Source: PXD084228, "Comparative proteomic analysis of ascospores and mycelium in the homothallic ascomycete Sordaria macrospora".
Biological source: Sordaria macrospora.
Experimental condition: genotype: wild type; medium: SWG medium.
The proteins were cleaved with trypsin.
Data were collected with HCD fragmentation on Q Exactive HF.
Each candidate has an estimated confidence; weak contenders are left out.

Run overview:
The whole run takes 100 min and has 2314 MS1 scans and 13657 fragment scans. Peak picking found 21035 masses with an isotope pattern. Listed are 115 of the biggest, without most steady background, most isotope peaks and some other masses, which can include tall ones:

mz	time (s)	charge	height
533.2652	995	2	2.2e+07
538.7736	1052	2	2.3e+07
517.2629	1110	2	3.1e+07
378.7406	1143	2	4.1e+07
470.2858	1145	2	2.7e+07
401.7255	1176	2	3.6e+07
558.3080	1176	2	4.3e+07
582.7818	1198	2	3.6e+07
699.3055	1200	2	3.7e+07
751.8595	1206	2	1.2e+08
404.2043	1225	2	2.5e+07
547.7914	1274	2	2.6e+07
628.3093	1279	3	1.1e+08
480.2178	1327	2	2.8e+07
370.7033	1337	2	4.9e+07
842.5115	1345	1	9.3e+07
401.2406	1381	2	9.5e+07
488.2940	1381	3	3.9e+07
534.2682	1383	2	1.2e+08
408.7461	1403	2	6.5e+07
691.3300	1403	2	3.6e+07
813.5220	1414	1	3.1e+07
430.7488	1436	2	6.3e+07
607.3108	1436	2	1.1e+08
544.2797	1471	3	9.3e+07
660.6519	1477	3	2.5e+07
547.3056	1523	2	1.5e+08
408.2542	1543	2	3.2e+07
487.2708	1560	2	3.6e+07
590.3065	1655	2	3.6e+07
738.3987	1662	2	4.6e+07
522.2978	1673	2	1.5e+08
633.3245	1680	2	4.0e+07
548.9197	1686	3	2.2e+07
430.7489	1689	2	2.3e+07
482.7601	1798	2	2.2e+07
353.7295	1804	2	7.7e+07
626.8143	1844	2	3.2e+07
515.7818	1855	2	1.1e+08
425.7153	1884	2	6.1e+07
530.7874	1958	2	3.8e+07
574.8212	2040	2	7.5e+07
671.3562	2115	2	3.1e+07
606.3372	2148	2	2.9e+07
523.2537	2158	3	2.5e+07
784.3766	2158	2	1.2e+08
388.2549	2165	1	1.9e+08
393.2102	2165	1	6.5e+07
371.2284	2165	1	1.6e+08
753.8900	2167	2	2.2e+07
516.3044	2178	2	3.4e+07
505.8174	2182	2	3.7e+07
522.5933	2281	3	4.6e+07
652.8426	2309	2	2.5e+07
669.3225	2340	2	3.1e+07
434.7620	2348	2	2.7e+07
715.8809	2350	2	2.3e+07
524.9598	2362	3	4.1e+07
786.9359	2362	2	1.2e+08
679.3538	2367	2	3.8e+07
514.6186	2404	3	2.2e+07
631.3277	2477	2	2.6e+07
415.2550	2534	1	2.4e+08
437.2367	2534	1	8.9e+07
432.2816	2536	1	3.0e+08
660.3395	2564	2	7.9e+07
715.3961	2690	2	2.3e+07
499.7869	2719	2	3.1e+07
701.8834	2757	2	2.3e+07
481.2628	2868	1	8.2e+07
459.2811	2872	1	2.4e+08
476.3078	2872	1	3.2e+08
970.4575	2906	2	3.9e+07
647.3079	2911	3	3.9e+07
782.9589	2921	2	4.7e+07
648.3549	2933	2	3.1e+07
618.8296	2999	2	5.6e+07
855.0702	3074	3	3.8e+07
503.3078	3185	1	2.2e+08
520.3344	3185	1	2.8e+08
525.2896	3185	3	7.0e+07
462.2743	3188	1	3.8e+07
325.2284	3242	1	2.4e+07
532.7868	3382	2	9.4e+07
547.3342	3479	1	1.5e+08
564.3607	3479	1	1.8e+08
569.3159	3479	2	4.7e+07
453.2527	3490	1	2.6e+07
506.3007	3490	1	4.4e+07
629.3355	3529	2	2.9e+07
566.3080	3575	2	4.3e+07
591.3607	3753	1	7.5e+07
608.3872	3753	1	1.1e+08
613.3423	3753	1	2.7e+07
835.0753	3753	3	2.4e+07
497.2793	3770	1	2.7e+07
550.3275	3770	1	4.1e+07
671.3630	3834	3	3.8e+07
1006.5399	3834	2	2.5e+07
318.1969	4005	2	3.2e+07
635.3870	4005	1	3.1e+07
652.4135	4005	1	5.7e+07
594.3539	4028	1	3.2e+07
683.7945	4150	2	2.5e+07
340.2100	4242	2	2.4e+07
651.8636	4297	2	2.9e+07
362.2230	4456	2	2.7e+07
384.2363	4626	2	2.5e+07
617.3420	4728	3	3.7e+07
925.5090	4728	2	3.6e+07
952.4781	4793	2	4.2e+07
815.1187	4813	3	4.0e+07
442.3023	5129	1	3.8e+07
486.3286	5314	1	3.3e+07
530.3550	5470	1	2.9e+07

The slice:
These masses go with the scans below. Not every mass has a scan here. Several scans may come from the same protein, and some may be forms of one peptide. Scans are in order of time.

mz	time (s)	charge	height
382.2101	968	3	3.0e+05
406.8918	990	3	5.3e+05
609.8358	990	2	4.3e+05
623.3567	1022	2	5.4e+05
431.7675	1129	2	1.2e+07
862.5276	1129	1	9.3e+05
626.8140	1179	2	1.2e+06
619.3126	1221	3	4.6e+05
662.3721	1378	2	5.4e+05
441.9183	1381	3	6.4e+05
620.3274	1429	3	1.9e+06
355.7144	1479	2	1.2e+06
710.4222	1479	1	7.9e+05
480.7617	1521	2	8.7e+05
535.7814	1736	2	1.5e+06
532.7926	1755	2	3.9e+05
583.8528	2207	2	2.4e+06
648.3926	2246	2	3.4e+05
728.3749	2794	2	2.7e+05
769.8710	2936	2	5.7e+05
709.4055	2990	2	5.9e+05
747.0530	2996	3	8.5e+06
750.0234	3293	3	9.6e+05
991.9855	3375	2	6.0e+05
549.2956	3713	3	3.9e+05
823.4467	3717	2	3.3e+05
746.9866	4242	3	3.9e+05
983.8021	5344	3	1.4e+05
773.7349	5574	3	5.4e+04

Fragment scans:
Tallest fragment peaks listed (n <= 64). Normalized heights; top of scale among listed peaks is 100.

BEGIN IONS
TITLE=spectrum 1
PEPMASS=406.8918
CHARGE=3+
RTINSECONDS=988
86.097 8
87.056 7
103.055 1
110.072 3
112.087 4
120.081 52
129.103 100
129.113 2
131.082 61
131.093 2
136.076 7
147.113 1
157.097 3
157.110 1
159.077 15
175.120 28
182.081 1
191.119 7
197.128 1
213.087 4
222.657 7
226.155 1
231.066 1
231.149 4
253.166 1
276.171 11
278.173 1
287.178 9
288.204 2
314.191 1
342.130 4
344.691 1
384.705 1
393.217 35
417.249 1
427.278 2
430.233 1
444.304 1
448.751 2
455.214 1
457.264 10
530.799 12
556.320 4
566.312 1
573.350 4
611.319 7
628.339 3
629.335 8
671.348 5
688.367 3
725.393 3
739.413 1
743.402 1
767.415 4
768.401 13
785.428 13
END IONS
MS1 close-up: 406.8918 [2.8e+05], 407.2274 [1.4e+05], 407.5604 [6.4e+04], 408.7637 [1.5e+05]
Interpreted peaks: 86.097: L/I immonium | 112.087: R-NH3 immonium | 120.081: F immonium | 129.113: R immonium | 131.082: a2 | 157.110: y1-H2O | 159.077: b2 | 175.120: y1 | 213.087: int. PD | 222.657: y3^2+ | 226.155: int. KP | 276.171: int. FK | 278.173: y4-H2O^2+ | 287.178: y4^2+ | 314.191: y2-NH3 | 342.130: int. PDE | 344.691: y5^2+ | 384.705: y6-NH3^2+ | 393.217: y6^2+ | 427.278: y3-NH3 | 444.304: y3 | 448.751: y7-NH3^2+ | 455.214: int. PDEL | 457.264: y7^2+ | 530.799: y8^2+ | 556.320: y4-NH3 | 566.312: y9^2+ | 573.350: y4 | 611.319: int. PDELR | 671.348: y5-NH3 | 688.367: y5 | 767.415: y6-H2O | 768.401: y6-NH3 | 785.428: y6
Peptide call: SAFKPDELRR
Match confidence: confident, 99%

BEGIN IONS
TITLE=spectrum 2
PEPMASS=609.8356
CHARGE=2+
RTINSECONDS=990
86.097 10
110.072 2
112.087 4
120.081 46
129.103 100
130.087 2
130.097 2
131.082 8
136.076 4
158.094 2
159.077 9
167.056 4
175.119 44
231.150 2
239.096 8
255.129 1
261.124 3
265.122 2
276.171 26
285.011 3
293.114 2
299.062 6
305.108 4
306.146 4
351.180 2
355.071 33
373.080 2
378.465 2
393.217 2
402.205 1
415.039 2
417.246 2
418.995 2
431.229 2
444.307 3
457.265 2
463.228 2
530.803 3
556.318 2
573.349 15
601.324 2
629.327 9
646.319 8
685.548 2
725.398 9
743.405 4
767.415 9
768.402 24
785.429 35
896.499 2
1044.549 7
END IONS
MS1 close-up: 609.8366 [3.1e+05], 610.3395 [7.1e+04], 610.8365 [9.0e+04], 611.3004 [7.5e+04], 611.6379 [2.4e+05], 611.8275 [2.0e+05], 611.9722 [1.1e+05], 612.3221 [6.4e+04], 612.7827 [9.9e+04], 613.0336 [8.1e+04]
The same neutral mass as scan 1, at another charge and at about the same time. Shared peaks include that scan's b2, y1, y3, y4, y6, y6^2+, y7^2+ and y8^2+.
Interpreted peaks: 86.097: L/I immonium | 112.087: R-NH3 immonium | 120.081: F immonium | 131.082: a2 | 158.094: y1-NH3 | 159.077: b2 | 175.119: y1 | 276.171: int. FK | 306.146: b3 | 393.217: y6^2+ | 444.307: y3 | 457.265: y7^2+ | 530.803: y8^2+ | 556.318: y4-NH3 | 573.349: y4 | 601.324: prec-NH3^2+ | 646.319: b6 | 767.415: y6-H2O | 768.402: y6-NH3 | 785.429: y6 | 896.499: y7-NH3 | 1044.549: b9
Peptide call: SAFKPDELRR
Match confidence: confident, 99%

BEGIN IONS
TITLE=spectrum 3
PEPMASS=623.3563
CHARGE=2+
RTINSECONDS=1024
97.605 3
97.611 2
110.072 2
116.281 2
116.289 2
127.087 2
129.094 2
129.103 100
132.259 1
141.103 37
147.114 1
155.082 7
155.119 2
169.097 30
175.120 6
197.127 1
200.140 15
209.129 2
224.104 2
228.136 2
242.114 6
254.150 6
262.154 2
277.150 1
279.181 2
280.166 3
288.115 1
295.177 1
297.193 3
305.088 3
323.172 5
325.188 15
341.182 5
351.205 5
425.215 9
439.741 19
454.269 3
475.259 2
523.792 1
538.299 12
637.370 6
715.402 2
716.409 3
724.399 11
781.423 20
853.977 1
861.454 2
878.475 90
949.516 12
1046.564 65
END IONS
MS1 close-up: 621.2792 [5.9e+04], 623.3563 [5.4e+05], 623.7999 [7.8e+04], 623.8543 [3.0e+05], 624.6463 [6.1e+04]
Interpreted peaks: 127.087: int. PG-CO | 141.103: int. PA-CO | 155.082: int. PG | 169.097: int. PA | 175.120: y1 | 200.140: b2 | 224.104: int. PGS-H2O | 242.114: int. PGS | 262.154: y2 | 279.181: b3-H2O | 280.166: b3-NH3 | 297.193: b3 | 323.172: int. PAPG | 341.182: int. PGSV | 351.205: b4-NH3 | 425.215: y3 | 439.741: y8^2+ | 454.269: int. PGSVI | 475.259: y9^2+ | 523.792: y10^2+ | 538.299: y4 | 637.370: y5 | 724.399: y6 | 781.423: y7 | 861.454: y8-NH3 | 878.475: y8 | 949.516: y9 | 1046.564: y10
Peptide call: AKPAPGSVIYSR
Match confidence: confident, 99%

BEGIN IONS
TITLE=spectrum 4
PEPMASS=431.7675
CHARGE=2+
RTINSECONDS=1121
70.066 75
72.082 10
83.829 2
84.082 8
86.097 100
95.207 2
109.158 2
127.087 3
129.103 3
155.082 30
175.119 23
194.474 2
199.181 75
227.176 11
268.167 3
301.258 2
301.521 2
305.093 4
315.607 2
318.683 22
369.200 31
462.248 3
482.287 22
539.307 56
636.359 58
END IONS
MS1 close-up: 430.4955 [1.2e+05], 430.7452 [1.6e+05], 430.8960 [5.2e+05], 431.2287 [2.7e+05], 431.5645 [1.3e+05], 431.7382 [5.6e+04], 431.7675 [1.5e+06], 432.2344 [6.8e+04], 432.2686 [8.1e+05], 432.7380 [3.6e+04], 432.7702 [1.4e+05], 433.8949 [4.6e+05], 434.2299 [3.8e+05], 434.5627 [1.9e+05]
Interpreted peaks: 70.066: P immonium | 86.097: L/I immonium | 127.087: int. PG-CO | 155.082: int. PG | 175.119: y1 | 199.181: a2 | 227.176: b2 | 268.167: int. IPG | 318.683: y6^2+ | 369.200: y3 | 462.248: int. PGIGH | 482.287: y4 | 539.307: y5 | 636.359: y6
Peptide call: LIPGIGHR
Match confidence: confident, 99%

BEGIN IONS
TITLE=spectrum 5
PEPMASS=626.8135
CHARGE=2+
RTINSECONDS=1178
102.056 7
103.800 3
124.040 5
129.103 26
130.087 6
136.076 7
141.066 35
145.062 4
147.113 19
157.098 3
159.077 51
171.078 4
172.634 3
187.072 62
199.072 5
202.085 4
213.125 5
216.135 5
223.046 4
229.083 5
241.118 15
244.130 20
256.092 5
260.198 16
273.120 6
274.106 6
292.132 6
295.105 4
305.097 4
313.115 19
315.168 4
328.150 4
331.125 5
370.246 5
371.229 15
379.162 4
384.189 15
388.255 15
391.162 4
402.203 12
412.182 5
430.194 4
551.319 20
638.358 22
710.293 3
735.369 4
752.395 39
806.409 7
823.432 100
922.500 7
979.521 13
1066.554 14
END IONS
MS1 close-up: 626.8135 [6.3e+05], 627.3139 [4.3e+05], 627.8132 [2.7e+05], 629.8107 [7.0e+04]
Interpreted peaks: 102.056: E immonium | 129.103: y1-H2O | 130.087: y1-NH3 | 136.076: Y immonium | 145.062: int. SG | 147.113: y1 | 157.098: int. GV | 159.077: a2 | 187.072: b2 | 244.130: int. SGV | 256.092: b3-H2O | 260.198: y2 | 273.120: int. ANS | 274.106: b3 | 292.132: int. YQ | 313.115: b4-H2O | 315.168: int. SGVA | 331.125: b4 | 370.246: y3-H2O | 371.229: y3-NH3 | 379.162: int. SYQ | 388.255: y3 | 412.182: b5-H2O | 430.194: b5 | 551.319: y4 | 638.358: y5 | 735.369: y6-NH3 | 752.395: y6 | 806.409: y7-NH3 | 823.432: y7 | 922.500: y8 | 979.521: y9 | 1066.554: y10
Peptide call: GESGVANSYQLK
Match confidence: confident, 99%

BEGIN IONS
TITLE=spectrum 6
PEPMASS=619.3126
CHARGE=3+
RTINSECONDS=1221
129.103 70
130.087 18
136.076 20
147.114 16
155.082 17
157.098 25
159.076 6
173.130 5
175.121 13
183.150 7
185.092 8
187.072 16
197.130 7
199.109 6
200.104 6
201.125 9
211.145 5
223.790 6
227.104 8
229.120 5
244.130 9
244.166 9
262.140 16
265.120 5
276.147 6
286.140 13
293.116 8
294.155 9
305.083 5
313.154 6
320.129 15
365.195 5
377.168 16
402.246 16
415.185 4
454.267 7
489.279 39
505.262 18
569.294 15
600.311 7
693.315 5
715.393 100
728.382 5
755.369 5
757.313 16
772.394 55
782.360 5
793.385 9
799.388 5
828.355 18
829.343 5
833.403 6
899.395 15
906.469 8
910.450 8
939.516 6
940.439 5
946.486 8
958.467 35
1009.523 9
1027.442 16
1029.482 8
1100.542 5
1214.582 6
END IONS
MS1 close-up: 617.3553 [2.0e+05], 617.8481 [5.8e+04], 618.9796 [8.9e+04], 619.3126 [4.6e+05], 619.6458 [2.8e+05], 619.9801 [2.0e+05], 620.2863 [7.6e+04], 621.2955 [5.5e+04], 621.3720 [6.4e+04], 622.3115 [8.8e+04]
Interpreted peaks: 129.103: a2 | 157.098: b2 | 175.121: y1 | 200.104: int. AAG | 286.140: b3 | 402.246: y3 | 415.185: int. GELD | 489.279: y4 | 600.311: y5-H2O | 755.369: y7-NH3 | 772.394: y7 | 940.439: y9-H2O | 958.467: y9 | 1029.482: y10 | 1100.542: y11 | 1214.582: y12
Peptide call: VGELDKNAAGEGPESINR
Match confidence: confident, 99%
Probable co-eluting peptide: GVHAM[Oxidation]GGMAAQIPIKDDK (3+), giving 147.114: y1 | 262.140: y2 | 294.155: b3 | 365.195: b4 | 377.168: y3 | 505.262: y4 | 757.313: b8 | 828.355: b9 | 899.395: b10 | 1027.442: b11

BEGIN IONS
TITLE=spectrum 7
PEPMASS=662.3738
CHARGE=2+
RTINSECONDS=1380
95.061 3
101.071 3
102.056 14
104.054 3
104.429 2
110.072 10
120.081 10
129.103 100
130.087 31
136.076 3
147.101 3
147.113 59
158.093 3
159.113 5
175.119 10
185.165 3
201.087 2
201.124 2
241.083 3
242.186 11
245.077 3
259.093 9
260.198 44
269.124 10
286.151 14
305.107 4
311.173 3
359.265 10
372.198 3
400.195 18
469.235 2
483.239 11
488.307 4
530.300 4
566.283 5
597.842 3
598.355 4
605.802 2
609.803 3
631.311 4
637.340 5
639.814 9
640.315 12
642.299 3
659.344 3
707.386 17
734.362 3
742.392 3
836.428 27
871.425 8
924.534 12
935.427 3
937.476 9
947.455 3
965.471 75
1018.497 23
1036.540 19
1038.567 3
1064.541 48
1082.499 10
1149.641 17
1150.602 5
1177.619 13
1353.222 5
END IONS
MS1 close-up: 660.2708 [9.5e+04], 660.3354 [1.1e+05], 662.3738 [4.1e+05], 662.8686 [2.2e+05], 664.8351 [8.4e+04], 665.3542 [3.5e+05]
Interpreted peaks: 102.056: a1 | 129.103: y1-H2O | 130.087: y1-NH3 | 147.113: y1 | 241.083: int. EE-H2O | 242.186: y2-H2O | 259.093: int. EE | 260.198: y2 | 269.124: b2-NH3 | 286.151: b2 | 359.265: y3 | 372.198: a3 | 400.195: b3 | 483.239: b8^2+ | 488.307: y4 | 566.283: int. PPIEE | 597.842: y10^2+ | 707.386: b6 | 836.428: b7 | 924.534: y8 | 937.476: a8 | 947.455: b8-H2O | 965.471: b8 | 1036.540: a9 | 1064.541: b9 | 1177.619: b10
Peptide call: ERNPPIEEVIK
Match confidence: confident, 99%

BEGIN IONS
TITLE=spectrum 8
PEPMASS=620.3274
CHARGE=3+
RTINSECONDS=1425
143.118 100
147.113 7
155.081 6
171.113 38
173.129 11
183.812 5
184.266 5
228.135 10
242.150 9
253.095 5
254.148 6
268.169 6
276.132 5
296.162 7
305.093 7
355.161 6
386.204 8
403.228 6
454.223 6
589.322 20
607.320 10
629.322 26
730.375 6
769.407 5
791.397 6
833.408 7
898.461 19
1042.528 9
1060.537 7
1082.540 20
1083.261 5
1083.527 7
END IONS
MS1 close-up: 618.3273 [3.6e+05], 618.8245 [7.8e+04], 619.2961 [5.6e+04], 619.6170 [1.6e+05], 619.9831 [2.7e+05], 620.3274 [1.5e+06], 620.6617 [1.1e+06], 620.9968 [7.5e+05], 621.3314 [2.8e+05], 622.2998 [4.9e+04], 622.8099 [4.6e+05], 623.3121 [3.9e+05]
Interpreted peaks: 143.118: a2 | 147.113: y1 | 171.113: b2 | 228.135: b3 | 242.150: int. GLA | 253.095: int. DH | 355.161: int. PEQ | 386.204: y3-NH3 | 403.228: y3 | 629.322: y5 | 730.375: y6 | 898.461: y8 | 1082.540: y10
Peptide call: AVGLAIDHPSPATPEQQK
Match confidence: fairly confident, 90%

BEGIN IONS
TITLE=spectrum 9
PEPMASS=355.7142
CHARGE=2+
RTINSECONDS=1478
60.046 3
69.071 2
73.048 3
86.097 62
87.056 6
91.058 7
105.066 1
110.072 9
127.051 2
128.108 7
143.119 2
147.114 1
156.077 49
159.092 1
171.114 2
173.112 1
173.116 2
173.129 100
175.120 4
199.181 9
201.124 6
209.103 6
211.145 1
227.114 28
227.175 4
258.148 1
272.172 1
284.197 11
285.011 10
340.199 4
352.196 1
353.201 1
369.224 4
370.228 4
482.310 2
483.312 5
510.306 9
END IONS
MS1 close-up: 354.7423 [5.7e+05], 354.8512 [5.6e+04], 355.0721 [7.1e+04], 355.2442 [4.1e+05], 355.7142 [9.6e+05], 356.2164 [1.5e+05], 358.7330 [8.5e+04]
Interpreted peaks: 60.046: a1 | 86.097: L/I immonium | 110.072: H immonium | 143.119: int. IG-CO | 156.077: y1 | 171.114: int. IG | 173.129: a2 | 199.181: int. LI-CO | 201.124: b2 | 209.103: y2-H2O | 227.114: y2 | 227.175: int. LI | 258.148: b3 | 284.197: int. IGL | 340.199: y3 | 510.306: y5
Peptide call: SIGLIAH
Match confidence: fairly confident, 95%

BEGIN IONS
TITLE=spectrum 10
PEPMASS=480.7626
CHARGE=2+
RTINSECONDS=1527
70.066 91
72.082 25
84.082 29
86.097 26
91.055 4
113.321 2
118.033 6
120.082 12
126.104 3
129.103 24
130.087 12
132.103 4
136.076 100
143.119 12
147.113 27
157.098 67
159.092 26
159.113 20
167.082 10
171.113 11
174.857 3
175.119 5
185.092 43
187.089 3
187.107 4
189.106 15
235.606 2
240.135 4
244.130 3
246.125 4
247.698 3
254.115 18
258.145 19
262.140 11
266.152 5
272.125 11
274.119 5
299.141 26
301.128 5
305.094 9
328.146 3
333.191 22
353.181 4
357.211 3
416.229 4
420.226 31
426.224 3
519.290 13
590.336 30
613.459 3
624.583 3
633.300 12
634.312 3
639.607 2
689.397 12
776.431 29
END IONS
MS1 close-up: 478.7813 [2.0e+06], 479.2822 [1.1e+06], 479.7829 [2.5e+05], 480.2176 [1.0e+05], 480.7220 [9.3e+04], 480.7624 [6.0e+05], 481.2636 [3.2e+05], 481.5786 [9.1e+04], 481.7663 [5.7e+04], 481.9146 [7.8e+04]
Interpreted peaks: 70.066: P immonium | 72.082: V immonium | 84.082: K-NH3 immonium | 129.103: y1-H2O | 130.087: y1-NH3 | 143.119: int. VA-CO | 147.113: y1 | 157.098: a2 | 159.092: W immonium | 159.113: int. SV-CO | 167.082: b2-H2O | 171.113: int. VA | 185.092: b2 | 187.107: int. SV | 240.135: int. SVA-H2O | 244.130: a3 | 246.125: int. SW-CO | 254.115: b3-H2O | 258.145: int. SVA | 272.125: b3 | 274.119: int. SW | 333.191: y2 | 353.181: b4-H2O | 420.226: y3 | 519.290: y4 | 590.336: y5 | 689.397: y6 | 776.431: y7
Peptide call: SPSVAVSWK
Match confidence: confident, 99%

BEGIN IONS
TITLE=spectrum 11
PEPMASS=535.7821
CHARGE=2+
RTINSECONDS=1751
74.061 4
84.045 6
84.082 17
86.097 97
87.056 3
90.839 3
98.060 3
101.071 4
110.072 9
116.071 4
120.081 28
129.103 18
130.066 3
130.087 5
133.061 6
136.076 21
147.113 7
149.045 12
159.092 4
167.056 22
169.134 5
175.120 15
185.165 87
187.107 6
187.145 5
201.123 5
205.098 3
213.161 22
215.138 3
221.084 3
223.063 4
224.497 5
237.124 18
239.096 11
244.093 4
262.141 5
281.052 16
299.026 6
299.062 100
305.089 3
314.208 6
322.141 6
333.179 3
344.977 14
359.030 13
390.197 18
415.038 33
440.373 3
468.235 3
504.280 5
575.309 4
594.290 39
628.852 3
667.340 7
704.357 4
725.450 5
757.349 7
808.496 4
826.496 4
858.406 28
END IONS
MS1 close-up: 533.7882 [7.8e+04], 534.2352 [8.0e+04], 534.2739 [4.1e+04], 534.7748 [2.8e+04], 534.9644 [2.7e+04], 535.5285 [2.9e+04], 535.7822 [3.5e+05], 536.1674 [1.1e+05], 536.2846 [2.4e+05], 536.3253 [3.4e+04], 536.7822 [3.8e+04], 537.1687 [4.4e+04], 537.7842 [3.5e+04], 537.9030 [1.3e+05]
Interpreted peaks: 74.061: T immonium | 84.082: K-NH3 immonium | 86.097: L/I immonium | 120.081: F immonium | 129.103: y1-H2O | 130.087: y1-NH3 | 136.076: Y immonium | 147.113: y1 | 185.165: a2 | 201.123: int. VT | 205.098: int. GF | 213.161: b2 | 244.093: int. GAD | 262.141: y2 | 314.208: b3 | 322.141: int. TYG | 333.179: y3 | 390.197: y4 | 594.290: y6 | 757.349: y7 | 858.406: y8
Peptide call: LVTYGFGADK
Match confidence: confident, 99%

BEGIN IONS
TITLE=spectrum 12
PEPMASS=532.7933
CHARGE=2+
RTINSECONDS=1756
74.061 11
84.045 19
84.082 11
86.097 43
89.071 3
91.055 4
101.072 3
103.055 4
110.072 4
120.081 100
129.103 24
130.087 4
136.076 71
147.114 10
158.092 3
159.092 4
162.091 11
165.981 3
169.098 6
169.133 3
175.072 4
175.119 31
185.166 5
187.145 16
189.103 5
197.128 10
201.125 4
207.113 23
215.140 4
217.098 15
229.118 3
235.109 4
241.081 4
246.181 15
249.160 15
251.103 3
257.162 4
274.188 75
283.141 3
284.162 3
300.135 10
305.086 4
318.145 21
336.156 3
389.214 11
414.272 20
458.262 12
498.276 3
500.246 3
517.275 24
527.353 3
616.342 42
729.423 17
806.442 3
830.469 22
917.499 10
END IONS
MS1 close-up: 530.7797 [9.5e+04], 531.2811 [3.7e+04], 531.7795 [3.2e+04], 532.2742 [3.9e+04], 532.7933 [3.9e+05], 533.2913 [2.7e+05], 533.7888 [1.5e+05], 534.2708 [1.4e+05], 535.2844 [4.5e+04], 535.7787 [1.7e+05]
Interpreted peaks: 74.061: T immonium | 84.045: Q-NH3 immonium | 86.097: L/I immonium | 101.072: Q immonium | 120.081: F immonium | 158.092: y1-NH3 | 175.119: y1 | 187.145: int. TL-CO | 197.128: int. TL-H2O | 207.113: a2 | 215.140: int. TL | 217.098: b2-H2O | 235.109: b2 | 257.162: y2-NH3 | 274.188: y2 | 318.145: b3-H2O | 336.156: b3 | 389.214: y3 | 500.246: y4-NH3 | 517.275: y4 | 616.342: y5 | 729.423: y6 | 830.469: y7 | 917.499: y8
Peptide call: FSTLVQDVR
Match confidence: confident, 99%

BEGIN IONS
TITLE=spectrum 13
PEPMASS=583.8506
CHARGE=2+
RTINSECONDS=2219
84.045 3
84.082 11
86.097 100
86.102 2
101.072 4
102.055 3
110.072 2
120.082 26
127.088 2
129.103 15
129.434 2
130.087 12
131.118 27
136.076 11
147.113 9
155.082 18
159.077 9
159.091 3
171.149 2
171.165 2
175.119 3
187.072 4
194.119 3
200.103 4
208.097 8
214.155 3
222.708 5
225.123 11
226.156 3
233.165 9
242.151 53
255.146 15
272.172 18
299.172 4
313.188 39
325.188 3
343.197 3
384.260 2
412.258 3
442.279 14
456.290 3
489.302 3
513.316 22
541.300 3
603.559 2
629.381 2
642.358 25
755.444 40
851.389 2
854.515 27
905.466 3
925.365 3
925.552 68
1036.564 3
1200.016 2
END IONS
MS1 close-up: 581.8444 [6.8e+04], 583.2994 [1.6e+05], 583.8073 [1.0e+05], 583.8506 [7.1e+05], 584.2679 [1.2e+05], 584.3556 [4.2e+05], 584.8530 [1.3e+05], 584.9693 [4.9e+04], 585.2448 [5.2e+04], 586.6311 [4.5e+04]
Interpreted peaks: 84.045: E-H2O immonium | 86.097: L/I immonium | 101.072: Q immonium | 102.055: E immonium | 175.119: y1 | 200.103: int. QA | 214.155: a2 | 225.123: b2-NH3 | 242.151: b2 | 255.146: y2-NH3 | 272.172: y2 | 299.172: int. QAV | 313.188: b3 | 384.260: a4 | 412.258: b4 | 442.279: y4 | 513.316: y5 | 642.358: y6 | 755.444: y7 | 854.515: y8 | 925.552: y9
Peptide call: IQAVIEAGIPR
Match confidence: confident, 99%

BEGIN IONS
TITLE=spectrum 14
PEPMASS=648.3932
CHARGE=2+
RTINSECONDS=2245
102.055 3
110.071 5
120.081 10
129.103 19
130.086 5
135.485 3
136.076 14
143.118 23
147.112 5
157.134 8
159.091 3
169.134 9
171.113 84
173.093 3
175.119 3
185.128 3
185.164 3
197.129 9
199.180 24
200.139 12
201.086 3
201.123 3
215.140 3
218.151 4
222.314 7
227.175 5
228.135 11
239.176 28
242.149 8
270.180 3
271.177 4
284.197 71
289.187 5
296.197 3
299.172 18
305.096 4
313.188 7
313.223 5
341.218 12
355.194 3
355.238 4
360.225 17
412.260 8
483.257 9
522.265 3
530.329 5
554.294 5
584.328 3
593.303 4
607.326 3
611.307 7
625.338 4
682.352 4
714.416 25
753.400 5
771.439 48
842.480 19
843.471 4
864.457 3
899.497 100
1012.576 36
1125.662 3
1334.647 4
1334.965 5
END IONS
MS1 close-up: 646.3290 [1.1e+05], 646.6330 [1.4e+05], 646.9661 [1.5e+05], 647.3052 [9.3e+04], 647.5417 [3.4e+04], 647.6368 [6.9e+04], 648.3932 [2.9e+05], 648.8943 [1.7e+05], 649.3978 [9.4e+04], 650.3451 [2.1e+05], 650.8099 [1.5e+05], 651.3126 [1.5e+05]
Interpreted peaks: 129.103: y1-H2O | 130.086: y1-NH3 | 143.118: a2 | 147.112: y1 | 157.134: int. AI-CO | 171.113: b2 | 185.128: int. AI | 199.180: int. II-CO | 200.139: y2-H2O | 201.123: y2-NH3 | 218.151: y2 | 227.175: int. II | 242.149: int. IGA | 271.177: y3-H2O | 284.197: b3 | 289.187: y3 | 299.172: int. IGAG | 313.188: int. GLAA | 360.225: y4 | 530.329: y6 | 714.416: y8 | 771.439: y9 | 842.480: y10 | 899.497: y11 | 1012.576: y12 | 1125.662: y13
Peptide call: VAIIGAGPSGLAAAK
Match confidence: confident, 99%

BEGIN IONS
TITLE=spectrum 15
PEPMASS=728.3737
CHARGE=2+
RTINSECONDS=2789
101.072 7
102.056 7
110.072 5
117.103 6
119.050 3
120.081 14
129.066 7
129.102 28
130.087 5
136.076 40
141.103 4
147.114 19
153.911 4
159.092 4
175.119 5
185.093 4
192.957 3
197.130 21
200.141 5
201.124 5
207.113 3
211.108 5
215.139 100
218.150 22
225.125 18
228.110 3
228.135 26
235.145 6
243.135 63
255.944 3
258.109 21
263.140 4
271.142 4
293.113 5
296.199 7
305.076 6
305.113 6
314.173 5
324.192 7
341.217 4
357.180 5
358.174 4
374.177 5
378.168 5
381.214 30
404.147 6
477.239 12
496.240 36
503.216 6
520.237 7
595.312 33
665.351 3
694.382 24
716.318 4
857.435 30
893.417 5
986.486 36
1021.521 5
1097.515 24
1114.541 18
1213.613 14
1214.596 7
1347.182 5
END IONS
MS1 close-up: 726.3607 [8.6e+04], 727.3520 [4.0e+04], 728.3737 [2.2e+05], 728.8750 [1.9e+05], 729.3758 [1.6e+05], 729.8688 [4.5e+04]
Interpreted peaks: 101.072: Q immonium | 102.056: a1 | 129.102: y1-H2O | 130.087: y1-NH3 | 136.076: Y immonium | 147.114: y1 | 200.141: y2-H2O | 201.124: y2-NH3 | 215.139: a2 | 218.150: y2 | 225.125: b2-H2O | 228.135: int. VQ | 235.145: int. YV-CO | 243.135: b2 | 258.109: int. QE | 263.140: int. YV | 293.113: int. EY | 314.173: int. VVD | 324.192: b3-H2O | 341.217: int. LVQ | 357.180: int. VQE | 378.168: int. VDY | 381.214: y3 | 477.239: int. YVVD | 496.240: y4 | 595.312: y5 | 694.382: y6 | 857.435: y7 | 986.486: y8 | 1097.515: y9-NH3 | 1114.541: y9 | 1213.613: y10
Peptide call: ELVQEYVVDYAK
Match confidence: confident, 99%

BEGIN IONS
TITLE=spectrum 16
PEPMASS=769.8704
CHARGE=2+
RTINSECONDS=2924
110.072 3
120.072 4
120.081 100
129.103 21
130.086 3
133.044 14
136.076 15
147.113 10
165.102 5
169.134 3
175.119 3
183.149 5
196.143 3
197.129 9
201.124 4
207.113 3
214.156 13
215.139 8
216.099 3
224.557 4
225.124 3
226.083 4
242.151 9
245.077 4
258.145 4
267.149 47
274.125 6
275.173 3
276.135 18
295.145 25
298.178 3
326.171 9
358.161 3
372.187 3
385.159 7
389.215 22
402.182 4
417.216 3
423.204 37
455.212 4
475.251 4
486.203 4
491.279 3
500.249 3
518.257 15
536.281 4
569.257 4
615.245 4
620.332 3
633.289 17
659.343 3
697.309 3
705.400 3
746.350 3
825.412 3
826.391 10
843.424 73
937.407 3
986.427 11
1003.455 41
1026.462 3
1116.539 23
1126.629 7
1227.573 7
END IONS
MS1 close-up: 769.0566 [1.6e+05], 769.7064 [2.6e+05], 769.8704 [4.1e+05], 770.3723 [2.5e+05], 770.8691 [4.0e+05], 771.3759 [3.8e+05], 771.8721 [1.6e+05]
Interpreted peaks: 120.081: F immonium | 129.103: y1-H2O | 130.086: y1-NH3 | 133.044: C(cam) immonium | 147.113: y1 | 214.156: int. QL-CO | 242.151: int. QL | 245.077: int. DE | 258.145: y2-NH3 | 267.149: a2 | 274.125: int. LC[Carbamidomethyl] | 275.173: y2 | 276.135: int. FQ | 295.145: b2 | 326.171: int. PLD | 358.161: int. LDE | 372.187: y3-NH3 | 389.215: y3 | 402.182: int. QLC[Carbamidomethyl] | 423.204: b3 | 455.212: int. PLDE | 486.203: int. C[Carbamidomethyl]PLD | 500.249: y4-H2O | 518.257: y4 | 569.257: int. PLDEN | 633.289: y5 | 825.412: y7-H2O | 826.391: y7-NH3 | 843.424: y7 | 986.427: y8-NH3 | 1003.455: y8 | 1116.539: y9 | 1227.573: y10-NH3
Peptide call: FFQLC[Carbamidomethyl]PLDENQK
Match confidence: confident, 99%

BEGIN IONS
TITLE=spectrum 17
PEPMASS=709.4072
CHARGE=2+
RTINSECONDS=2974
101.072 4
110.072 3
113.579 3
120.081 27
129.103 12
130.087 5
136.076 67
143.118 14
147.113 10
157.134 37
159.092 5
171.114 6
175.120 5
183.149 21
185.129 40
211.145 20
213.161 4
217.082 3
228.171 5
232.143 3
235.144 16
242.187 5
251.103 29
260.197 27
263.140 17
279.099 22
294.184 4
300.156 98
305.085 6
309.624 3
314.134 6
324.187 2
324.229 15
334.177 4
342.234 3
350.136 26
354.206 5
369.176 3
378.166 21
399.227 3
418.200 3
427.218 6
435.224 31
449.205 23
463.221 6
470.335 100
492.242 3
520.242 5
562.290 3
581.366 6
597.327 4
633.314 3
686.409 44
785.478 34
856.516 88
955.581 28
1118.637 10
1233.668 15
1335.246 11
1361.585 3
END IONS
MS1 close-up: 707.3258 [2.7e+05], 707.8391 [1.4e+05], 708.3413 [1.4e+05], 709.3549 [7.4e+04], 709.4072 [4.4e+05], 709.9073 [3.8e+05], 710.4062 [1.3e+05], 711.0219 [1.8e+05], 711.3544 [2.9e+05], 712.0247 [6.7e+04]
Interpreted peaks: 129.103: y1-H2O | 130.087: y1-NH3 | 136.076: Y immonium | 143.118: int. VA-CO | 147.113: y1 | 157.134: a2 | 171.114: int. VA | 183.149: int. PI-CO | 185.129: b2 | 211.145: int. PI | 217.082: int. SE | 235.144: int. YV-CO | 242.187: y2-H2O | 251.103: int. DY-CO | 260.197: y2 | 263.140: int. YV | 279.099: int. DY | 300.156: b3 | 314.134: int. SEP | 324.229: int. PIL | 334.177: int. YVA | 350.136: int. ADY | 378.166: int. DYV | 427.218: int. SEPI | 435.224: a4 | 449.205: int. ADYV | 463.221: b4 | 470.335: y4 | 562.290: b5 | 581.366: y5-H2O | 686.409: y6 | 785.478: y7 | 856.516: y8 | 955.581: y9 | 1118.637: y10 | 1233.668: y11
Peptide call: LADYVAVSEPILK
Match confidence: confident, 99%

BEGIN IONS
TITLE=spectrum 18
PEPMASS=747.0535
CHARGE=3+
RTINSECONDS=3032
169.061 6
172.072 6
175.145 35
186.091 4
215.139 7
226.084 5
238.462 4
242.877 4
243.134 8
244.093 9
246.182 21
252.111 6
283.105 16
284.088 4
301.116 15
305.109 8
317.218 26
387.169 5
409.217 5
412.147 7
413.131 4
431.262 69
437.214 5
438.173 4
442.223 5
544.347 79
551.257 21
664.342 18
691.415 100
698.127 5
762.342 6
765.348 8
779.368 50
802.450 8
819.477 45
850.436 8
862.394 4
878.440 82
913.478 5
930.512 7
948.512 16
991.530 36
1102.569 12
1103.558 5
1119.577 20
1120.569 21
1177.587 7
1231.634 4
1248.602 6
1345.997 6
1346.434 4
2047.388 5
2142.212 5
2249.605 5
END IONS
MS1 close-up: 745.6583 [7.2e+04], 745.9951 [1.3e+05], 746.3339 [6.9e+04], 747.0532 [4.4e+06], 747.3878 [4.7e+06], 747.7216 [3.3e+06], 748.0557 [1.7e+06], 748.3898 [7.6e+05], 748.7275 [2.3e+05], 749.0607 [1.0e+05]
Interpreted peaks: 878.440: y7 | 1102.569: b11-NH3 | 1103.558: y9-NH3 | 1119.577: b11 | 1120.569: y9
Peptide call: AAPSVDAKIHELQ[Deamidated]M[Oxidation]DLERAK
Match confidence: tentative, 45%

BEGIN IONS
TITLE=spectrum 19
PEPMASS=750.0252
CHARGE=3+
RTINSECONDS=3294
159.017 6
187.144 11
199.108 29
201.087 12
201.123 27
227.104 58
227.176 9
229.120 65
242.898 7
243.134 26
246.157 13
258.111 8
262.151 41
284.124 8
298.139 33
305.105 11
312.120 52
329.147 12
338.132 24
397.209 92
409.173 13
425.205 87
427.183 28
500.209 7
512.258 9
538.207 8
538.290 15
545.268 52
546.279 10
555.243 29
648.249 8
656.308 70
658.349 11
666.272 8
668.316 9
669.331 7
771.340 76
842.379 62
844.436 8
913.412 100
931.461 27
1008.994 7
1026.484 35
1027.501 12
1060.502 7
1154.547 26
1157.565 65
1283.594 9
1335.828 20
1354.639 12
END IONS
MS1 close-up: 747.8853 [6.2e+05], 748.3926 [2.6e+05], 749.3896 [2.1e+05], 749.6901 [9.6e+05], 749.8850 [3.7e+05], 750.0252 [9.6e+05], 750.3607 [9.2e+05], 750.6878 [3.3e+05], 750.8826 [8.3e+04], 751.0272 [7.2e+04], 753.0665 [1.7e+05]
Interpreted peaks: no assignments
Peptide call: no peptide assigned

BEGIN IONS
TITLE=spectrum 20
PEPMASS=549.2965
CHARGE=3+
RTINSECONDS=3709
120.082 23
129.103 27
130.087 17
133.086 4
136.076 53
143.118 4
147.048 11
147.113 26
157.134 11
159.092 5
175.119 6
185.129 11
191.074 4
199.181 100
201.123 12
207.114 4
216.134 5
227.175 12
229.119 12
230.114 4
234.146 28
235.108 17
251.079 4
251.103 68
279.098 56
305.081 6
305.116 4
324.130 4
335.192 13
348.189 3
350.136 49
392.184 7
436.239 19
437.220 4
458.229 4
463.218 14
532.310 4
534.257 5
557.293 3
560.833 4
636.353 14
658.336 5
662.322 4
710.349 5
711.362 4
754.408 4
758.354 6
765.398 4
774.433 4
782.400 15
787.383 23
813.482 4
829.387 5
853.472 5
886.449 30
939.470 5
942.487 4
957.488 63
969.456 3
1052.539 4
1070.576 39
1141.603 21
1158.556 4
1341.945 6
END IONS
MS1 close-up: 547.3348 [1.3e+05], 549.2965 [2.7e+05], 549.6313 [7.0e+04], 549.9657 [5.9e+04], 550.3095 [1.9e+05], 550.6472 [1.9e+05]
Interpreted peaks: 129.103: y1-H2O | 130.087: y1-NH3 | 136.076: Y immonium | 147.113: y1 | 157.134: int. AL-CO | 159.092: y3-H2O^2+ | 185.129: int. AL | 199.181: a2 | 201.123: int. TV | 207.114: int. YA-CO | 216.134: y2-H2O | 227.175: b2 | 229.119: int. LD | 234.146: y2 | 235.108: int. YA | 251.103: int. DY-CO | 279.098: int. DY | 335.192: y3 | 348.189: int. YAL | 350.136: int. DYA | 392.184: int. LDY | 436.239: y4 | 463.218: int. LDYA | 636.353: y6 | 710.349: y13^2+ | 787.383: y7 | 886.449: y8 | 939.470: y9-H2O | 957.488: y9 | 1070.576: y10 | 1141.603: y11
Peptide call: LLDYALAVETVTTSK and a sodium ion in place of a proton (+21.982 Da), position not fixed by the fragments
Match confidence: fairly confident, 90%

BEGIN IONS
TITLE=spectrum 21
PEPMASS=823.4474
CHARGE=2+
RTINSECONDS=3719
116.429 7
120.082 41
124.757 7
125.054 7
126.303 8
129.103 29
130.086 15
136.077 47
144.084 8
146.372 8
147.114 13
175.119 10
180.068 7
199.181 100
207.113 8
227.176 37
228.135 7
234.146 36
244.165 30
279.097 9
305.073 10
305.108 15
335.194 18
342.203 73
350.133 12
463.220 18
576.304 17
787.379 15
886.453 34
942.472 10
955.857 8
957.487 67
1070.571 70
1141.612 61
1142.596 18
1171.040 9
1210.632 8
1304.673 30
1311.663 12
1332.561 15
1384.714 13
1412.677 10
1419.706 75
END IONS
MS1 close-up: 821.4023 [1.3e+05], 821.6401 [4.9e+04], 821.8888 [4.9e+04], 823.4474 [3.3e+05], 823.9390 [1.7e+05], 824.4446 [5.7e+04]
The same neutral mass as scan 20, in a different charge state and at about the same time. Recurring here: that scan's y1, y2, y3, y7, y8, y9, y10 and y11.
Interpreted peaks: 129.103: y1-H2O | 130.086: y1-NH3 | 136.077: Y immonium | 147.114: y1 | 199.181: a2 | 227.176: b2 | 234.146: y2 | 279.097: int. DY | 335.194: y3 | 342.203: b3 | 350.133: int. DYA | 463.220: int. LDYA | 576.304: b5 | 787.379: y7 | 886.453: y8 | 957.487: y9 | 1070.571: y10 | 1141.612: y11 | 1210.632: b11 | 1304.673: y12 | 1419.706: y13
Peptide call: LLDYALAVETVTTSK with a sodium ion in place of a proton (+21.982 Da); the site is not settled
Match confidence: fairly confident, 90%

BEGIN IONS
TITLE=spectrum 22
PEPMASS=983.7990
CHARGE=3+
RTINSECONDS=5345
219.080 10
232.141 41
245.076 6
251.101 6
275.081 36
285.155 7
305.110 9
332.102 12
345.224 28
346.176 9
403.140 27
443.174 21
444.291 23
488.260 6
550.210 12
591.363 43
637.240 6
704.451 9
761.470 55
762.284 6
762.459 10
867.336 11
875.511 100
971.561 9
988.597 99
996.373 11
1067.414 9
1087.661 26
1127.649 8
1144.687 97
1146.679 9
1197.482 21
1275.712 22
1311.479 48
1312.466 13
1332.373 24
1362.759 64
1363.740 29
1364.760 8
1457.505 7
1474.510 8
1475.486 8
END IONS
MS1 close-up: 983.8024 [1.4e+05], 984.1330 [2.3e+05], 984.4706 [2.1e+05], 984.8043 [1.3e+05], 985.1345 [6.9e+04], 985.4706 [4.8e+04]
Interpreted peaks: 219.080: int. SM | 232.141: y2 | 245.076: int. ED | 275.081: b2 | 285.155: int. LNG | 332.102: b3 | 345.224: y3 | 403.140: b4 | 444.291: y4 | 550.210: b5 | 591.363: y5 | 637.240: b6 | 704.451: y6 | 761.470: y7 | 867.336: b8 | 875.511: y8 | 971.561: y9-NH3 | 988.597: y9 | 996.373: b9 | 1067.414: b10 | 1087.661: y10 | 1127.649: y11-NH3 | 1144.687: y11 | 1275.712: y12 | 1311.479: b12 | 1362.759: y13 | 1457.505: b13-NH3
Peptide call: NC[Carbamidomethyl]GAFSTEEAEDYLSMGVLNGLFVLGR
Match confidence: confident, 99%

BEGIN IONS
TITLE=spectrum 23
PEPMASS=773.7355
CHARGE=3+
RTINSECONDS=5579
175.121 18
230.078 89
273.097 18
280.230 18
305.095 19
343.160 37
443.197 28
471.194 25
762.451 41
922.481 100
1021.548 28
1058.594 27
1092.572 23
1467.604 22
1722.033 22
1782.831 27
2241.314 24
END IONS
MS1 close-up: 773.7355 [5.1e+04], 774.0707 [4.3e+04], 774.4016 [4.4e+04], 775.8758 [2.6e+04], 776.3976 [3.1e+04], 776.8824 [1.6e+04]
Interpreted peaks: 175.121: y1 | 230.078: b2 | 343.160: b3 | 762.451: y6 | 922.481: y7 | 1021.548: y8 | 1092.572: y9
Peptide call: DNLILNVDGC[Carbamidomethyl]IAVC[Carbamidomethyl]FVDLLR
Match confidence: fairly confident, 90%

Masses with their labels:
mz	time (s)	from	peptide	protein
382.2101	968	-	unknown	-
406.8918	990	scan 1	SAFKPDELRR	Importin subunit alpha (A0A8S9A354)
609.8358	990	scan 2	SAFKPDELRR	Importin subunit alpha (A0A8S9A354)
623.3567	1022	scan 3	AKPAPGSVIYSR	Acyltransferase MbtK/IucB-like conserved domain-containing protein (A0A8S8ZIL9)
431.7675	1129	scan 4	LIPGIGHR	acl1
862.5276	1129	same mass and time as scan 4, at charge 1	LIPGIGHR	acl1
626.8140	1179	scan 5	GESGVANSYQLK	Acyltransferase MbtK/IucB-like conserved domain-containing protein (A0A8S8ZIL9)
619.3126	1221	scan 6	VGELDKNAAGEGPESINR	Importin subunit alpha (A0A8S9A354)
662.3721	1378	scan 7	ERNPPIEEVIK	Importin subunit alpha (A0A8S9A354)
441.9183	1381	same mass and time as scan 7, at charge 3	ERNPPIEEVIK	Importin subunit alpha (A0A8S9A354)
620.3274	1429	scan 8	AVGLAIDHPSPATPEQQK	Acyltransferase MbtK/IucB-like conserved domain-containing protein (A0A8S8ZIL9)
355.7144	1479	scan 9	SIGLIAH	acl1
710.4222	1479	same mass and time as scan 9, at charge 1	SIGLIAH	acl1
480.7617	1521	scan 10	SPSVAVSWK	Acyltransferase MbtK/IucB-like conserved domain-containing protein (A0A8S8ZIL9)
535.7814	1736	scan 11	LVTYGFGADK	Acyltransferase MbtK/IucB-like conserved domain-containing protein (A0A8S8ZIL9)
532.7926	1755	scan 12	FSTLVQDVR	Thiol-specific monooxygenase (A0A8S9A3D5)
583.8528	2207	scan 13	IQAVIEAGIPR	Importin subunit alpha (A0A8S9A354)
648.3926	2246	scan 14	VAIIGAGPSGLAAAK	Thiol-specific monooxygenase (A0A8S9A3D5)
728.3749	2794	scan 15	ELVQEYVVDYAK	Thiol-specific monooxygenase (A0A8S9A3D5)
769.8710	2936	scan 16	FFQLC[Carbamidomethyl]PLDENQK	Acyltransferase MbtK/IucB-like conserved domain-containing protein (A0A8S8ZIL9)
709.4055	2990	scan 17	LADYVAVSEPILK	Acyltransferase MbtK/IucB-like conserved domain-containing protein (A0A8S8ZIL9)
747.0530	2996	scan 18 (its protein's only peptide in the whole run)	AAPSVDAKIHELQ[Deamidated]M[Oxidation]DLERAK (only a guess)	Uncharacterized protein (A0A8S8ZQZ4), if the peptide is right (rests on one peptide)
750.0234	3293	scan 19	unknown	-
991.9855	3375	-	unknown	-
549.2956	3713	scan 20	LLDYALAVETVTTSK and a sodium ion in place of a proton (+21.982 Da), position not fixed by the fragments	acl1
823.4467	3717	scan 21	LLDYALAVETVTTSK with a sodium ion in place of a proton (+21.982 Da); the site is not settled	acl1
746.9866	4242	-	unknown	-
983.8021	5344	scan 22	NC[Carbamidomethyl]GAFSTEEAEDYLSMGVLNGLFVLGR	acl1
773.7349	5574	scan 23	DNLILNVDGC[Carbamidomethyl]IAVC[Carbamidomethyl]FVDLLR	acl1

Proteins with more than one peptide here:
- Scans 1, 2, 6, 7 and 13: 4 peptides of Importin subunit alpha (SMACR_03949, A0A8S9A354). These scans cover residues 18-27, 112-122, 286-296 and 452-469 of its 548 residues.
- Scans 3, 5, 8, 10, 11, 16 and 17: 7 peptides of Acyltransferase MbtK/IucB-like conserved domain-containing protein (SMACR_07440, A0A8S8ZIL9). These scans cover residues 9-21, 35-46, 91-99, 129-138, 145-162, 235-246 and 423-434 of its 447 residues.
- Scans 4, 9, 20, 21, 22 and 23: 5 peptides of ATP citrate synthase (acl1, A0A8S8ZNB4). These scans cover residues 529-536, 563-577 and 579-632 of its 674 residues.
- Scans 12, 14 and 15: 3 peptides of Thiol-specific monooxygenase (SMACR_02604, A0A8S9A3D5). These scans cover residues 39-53, 146-157 and 165-173 of its 503 residues.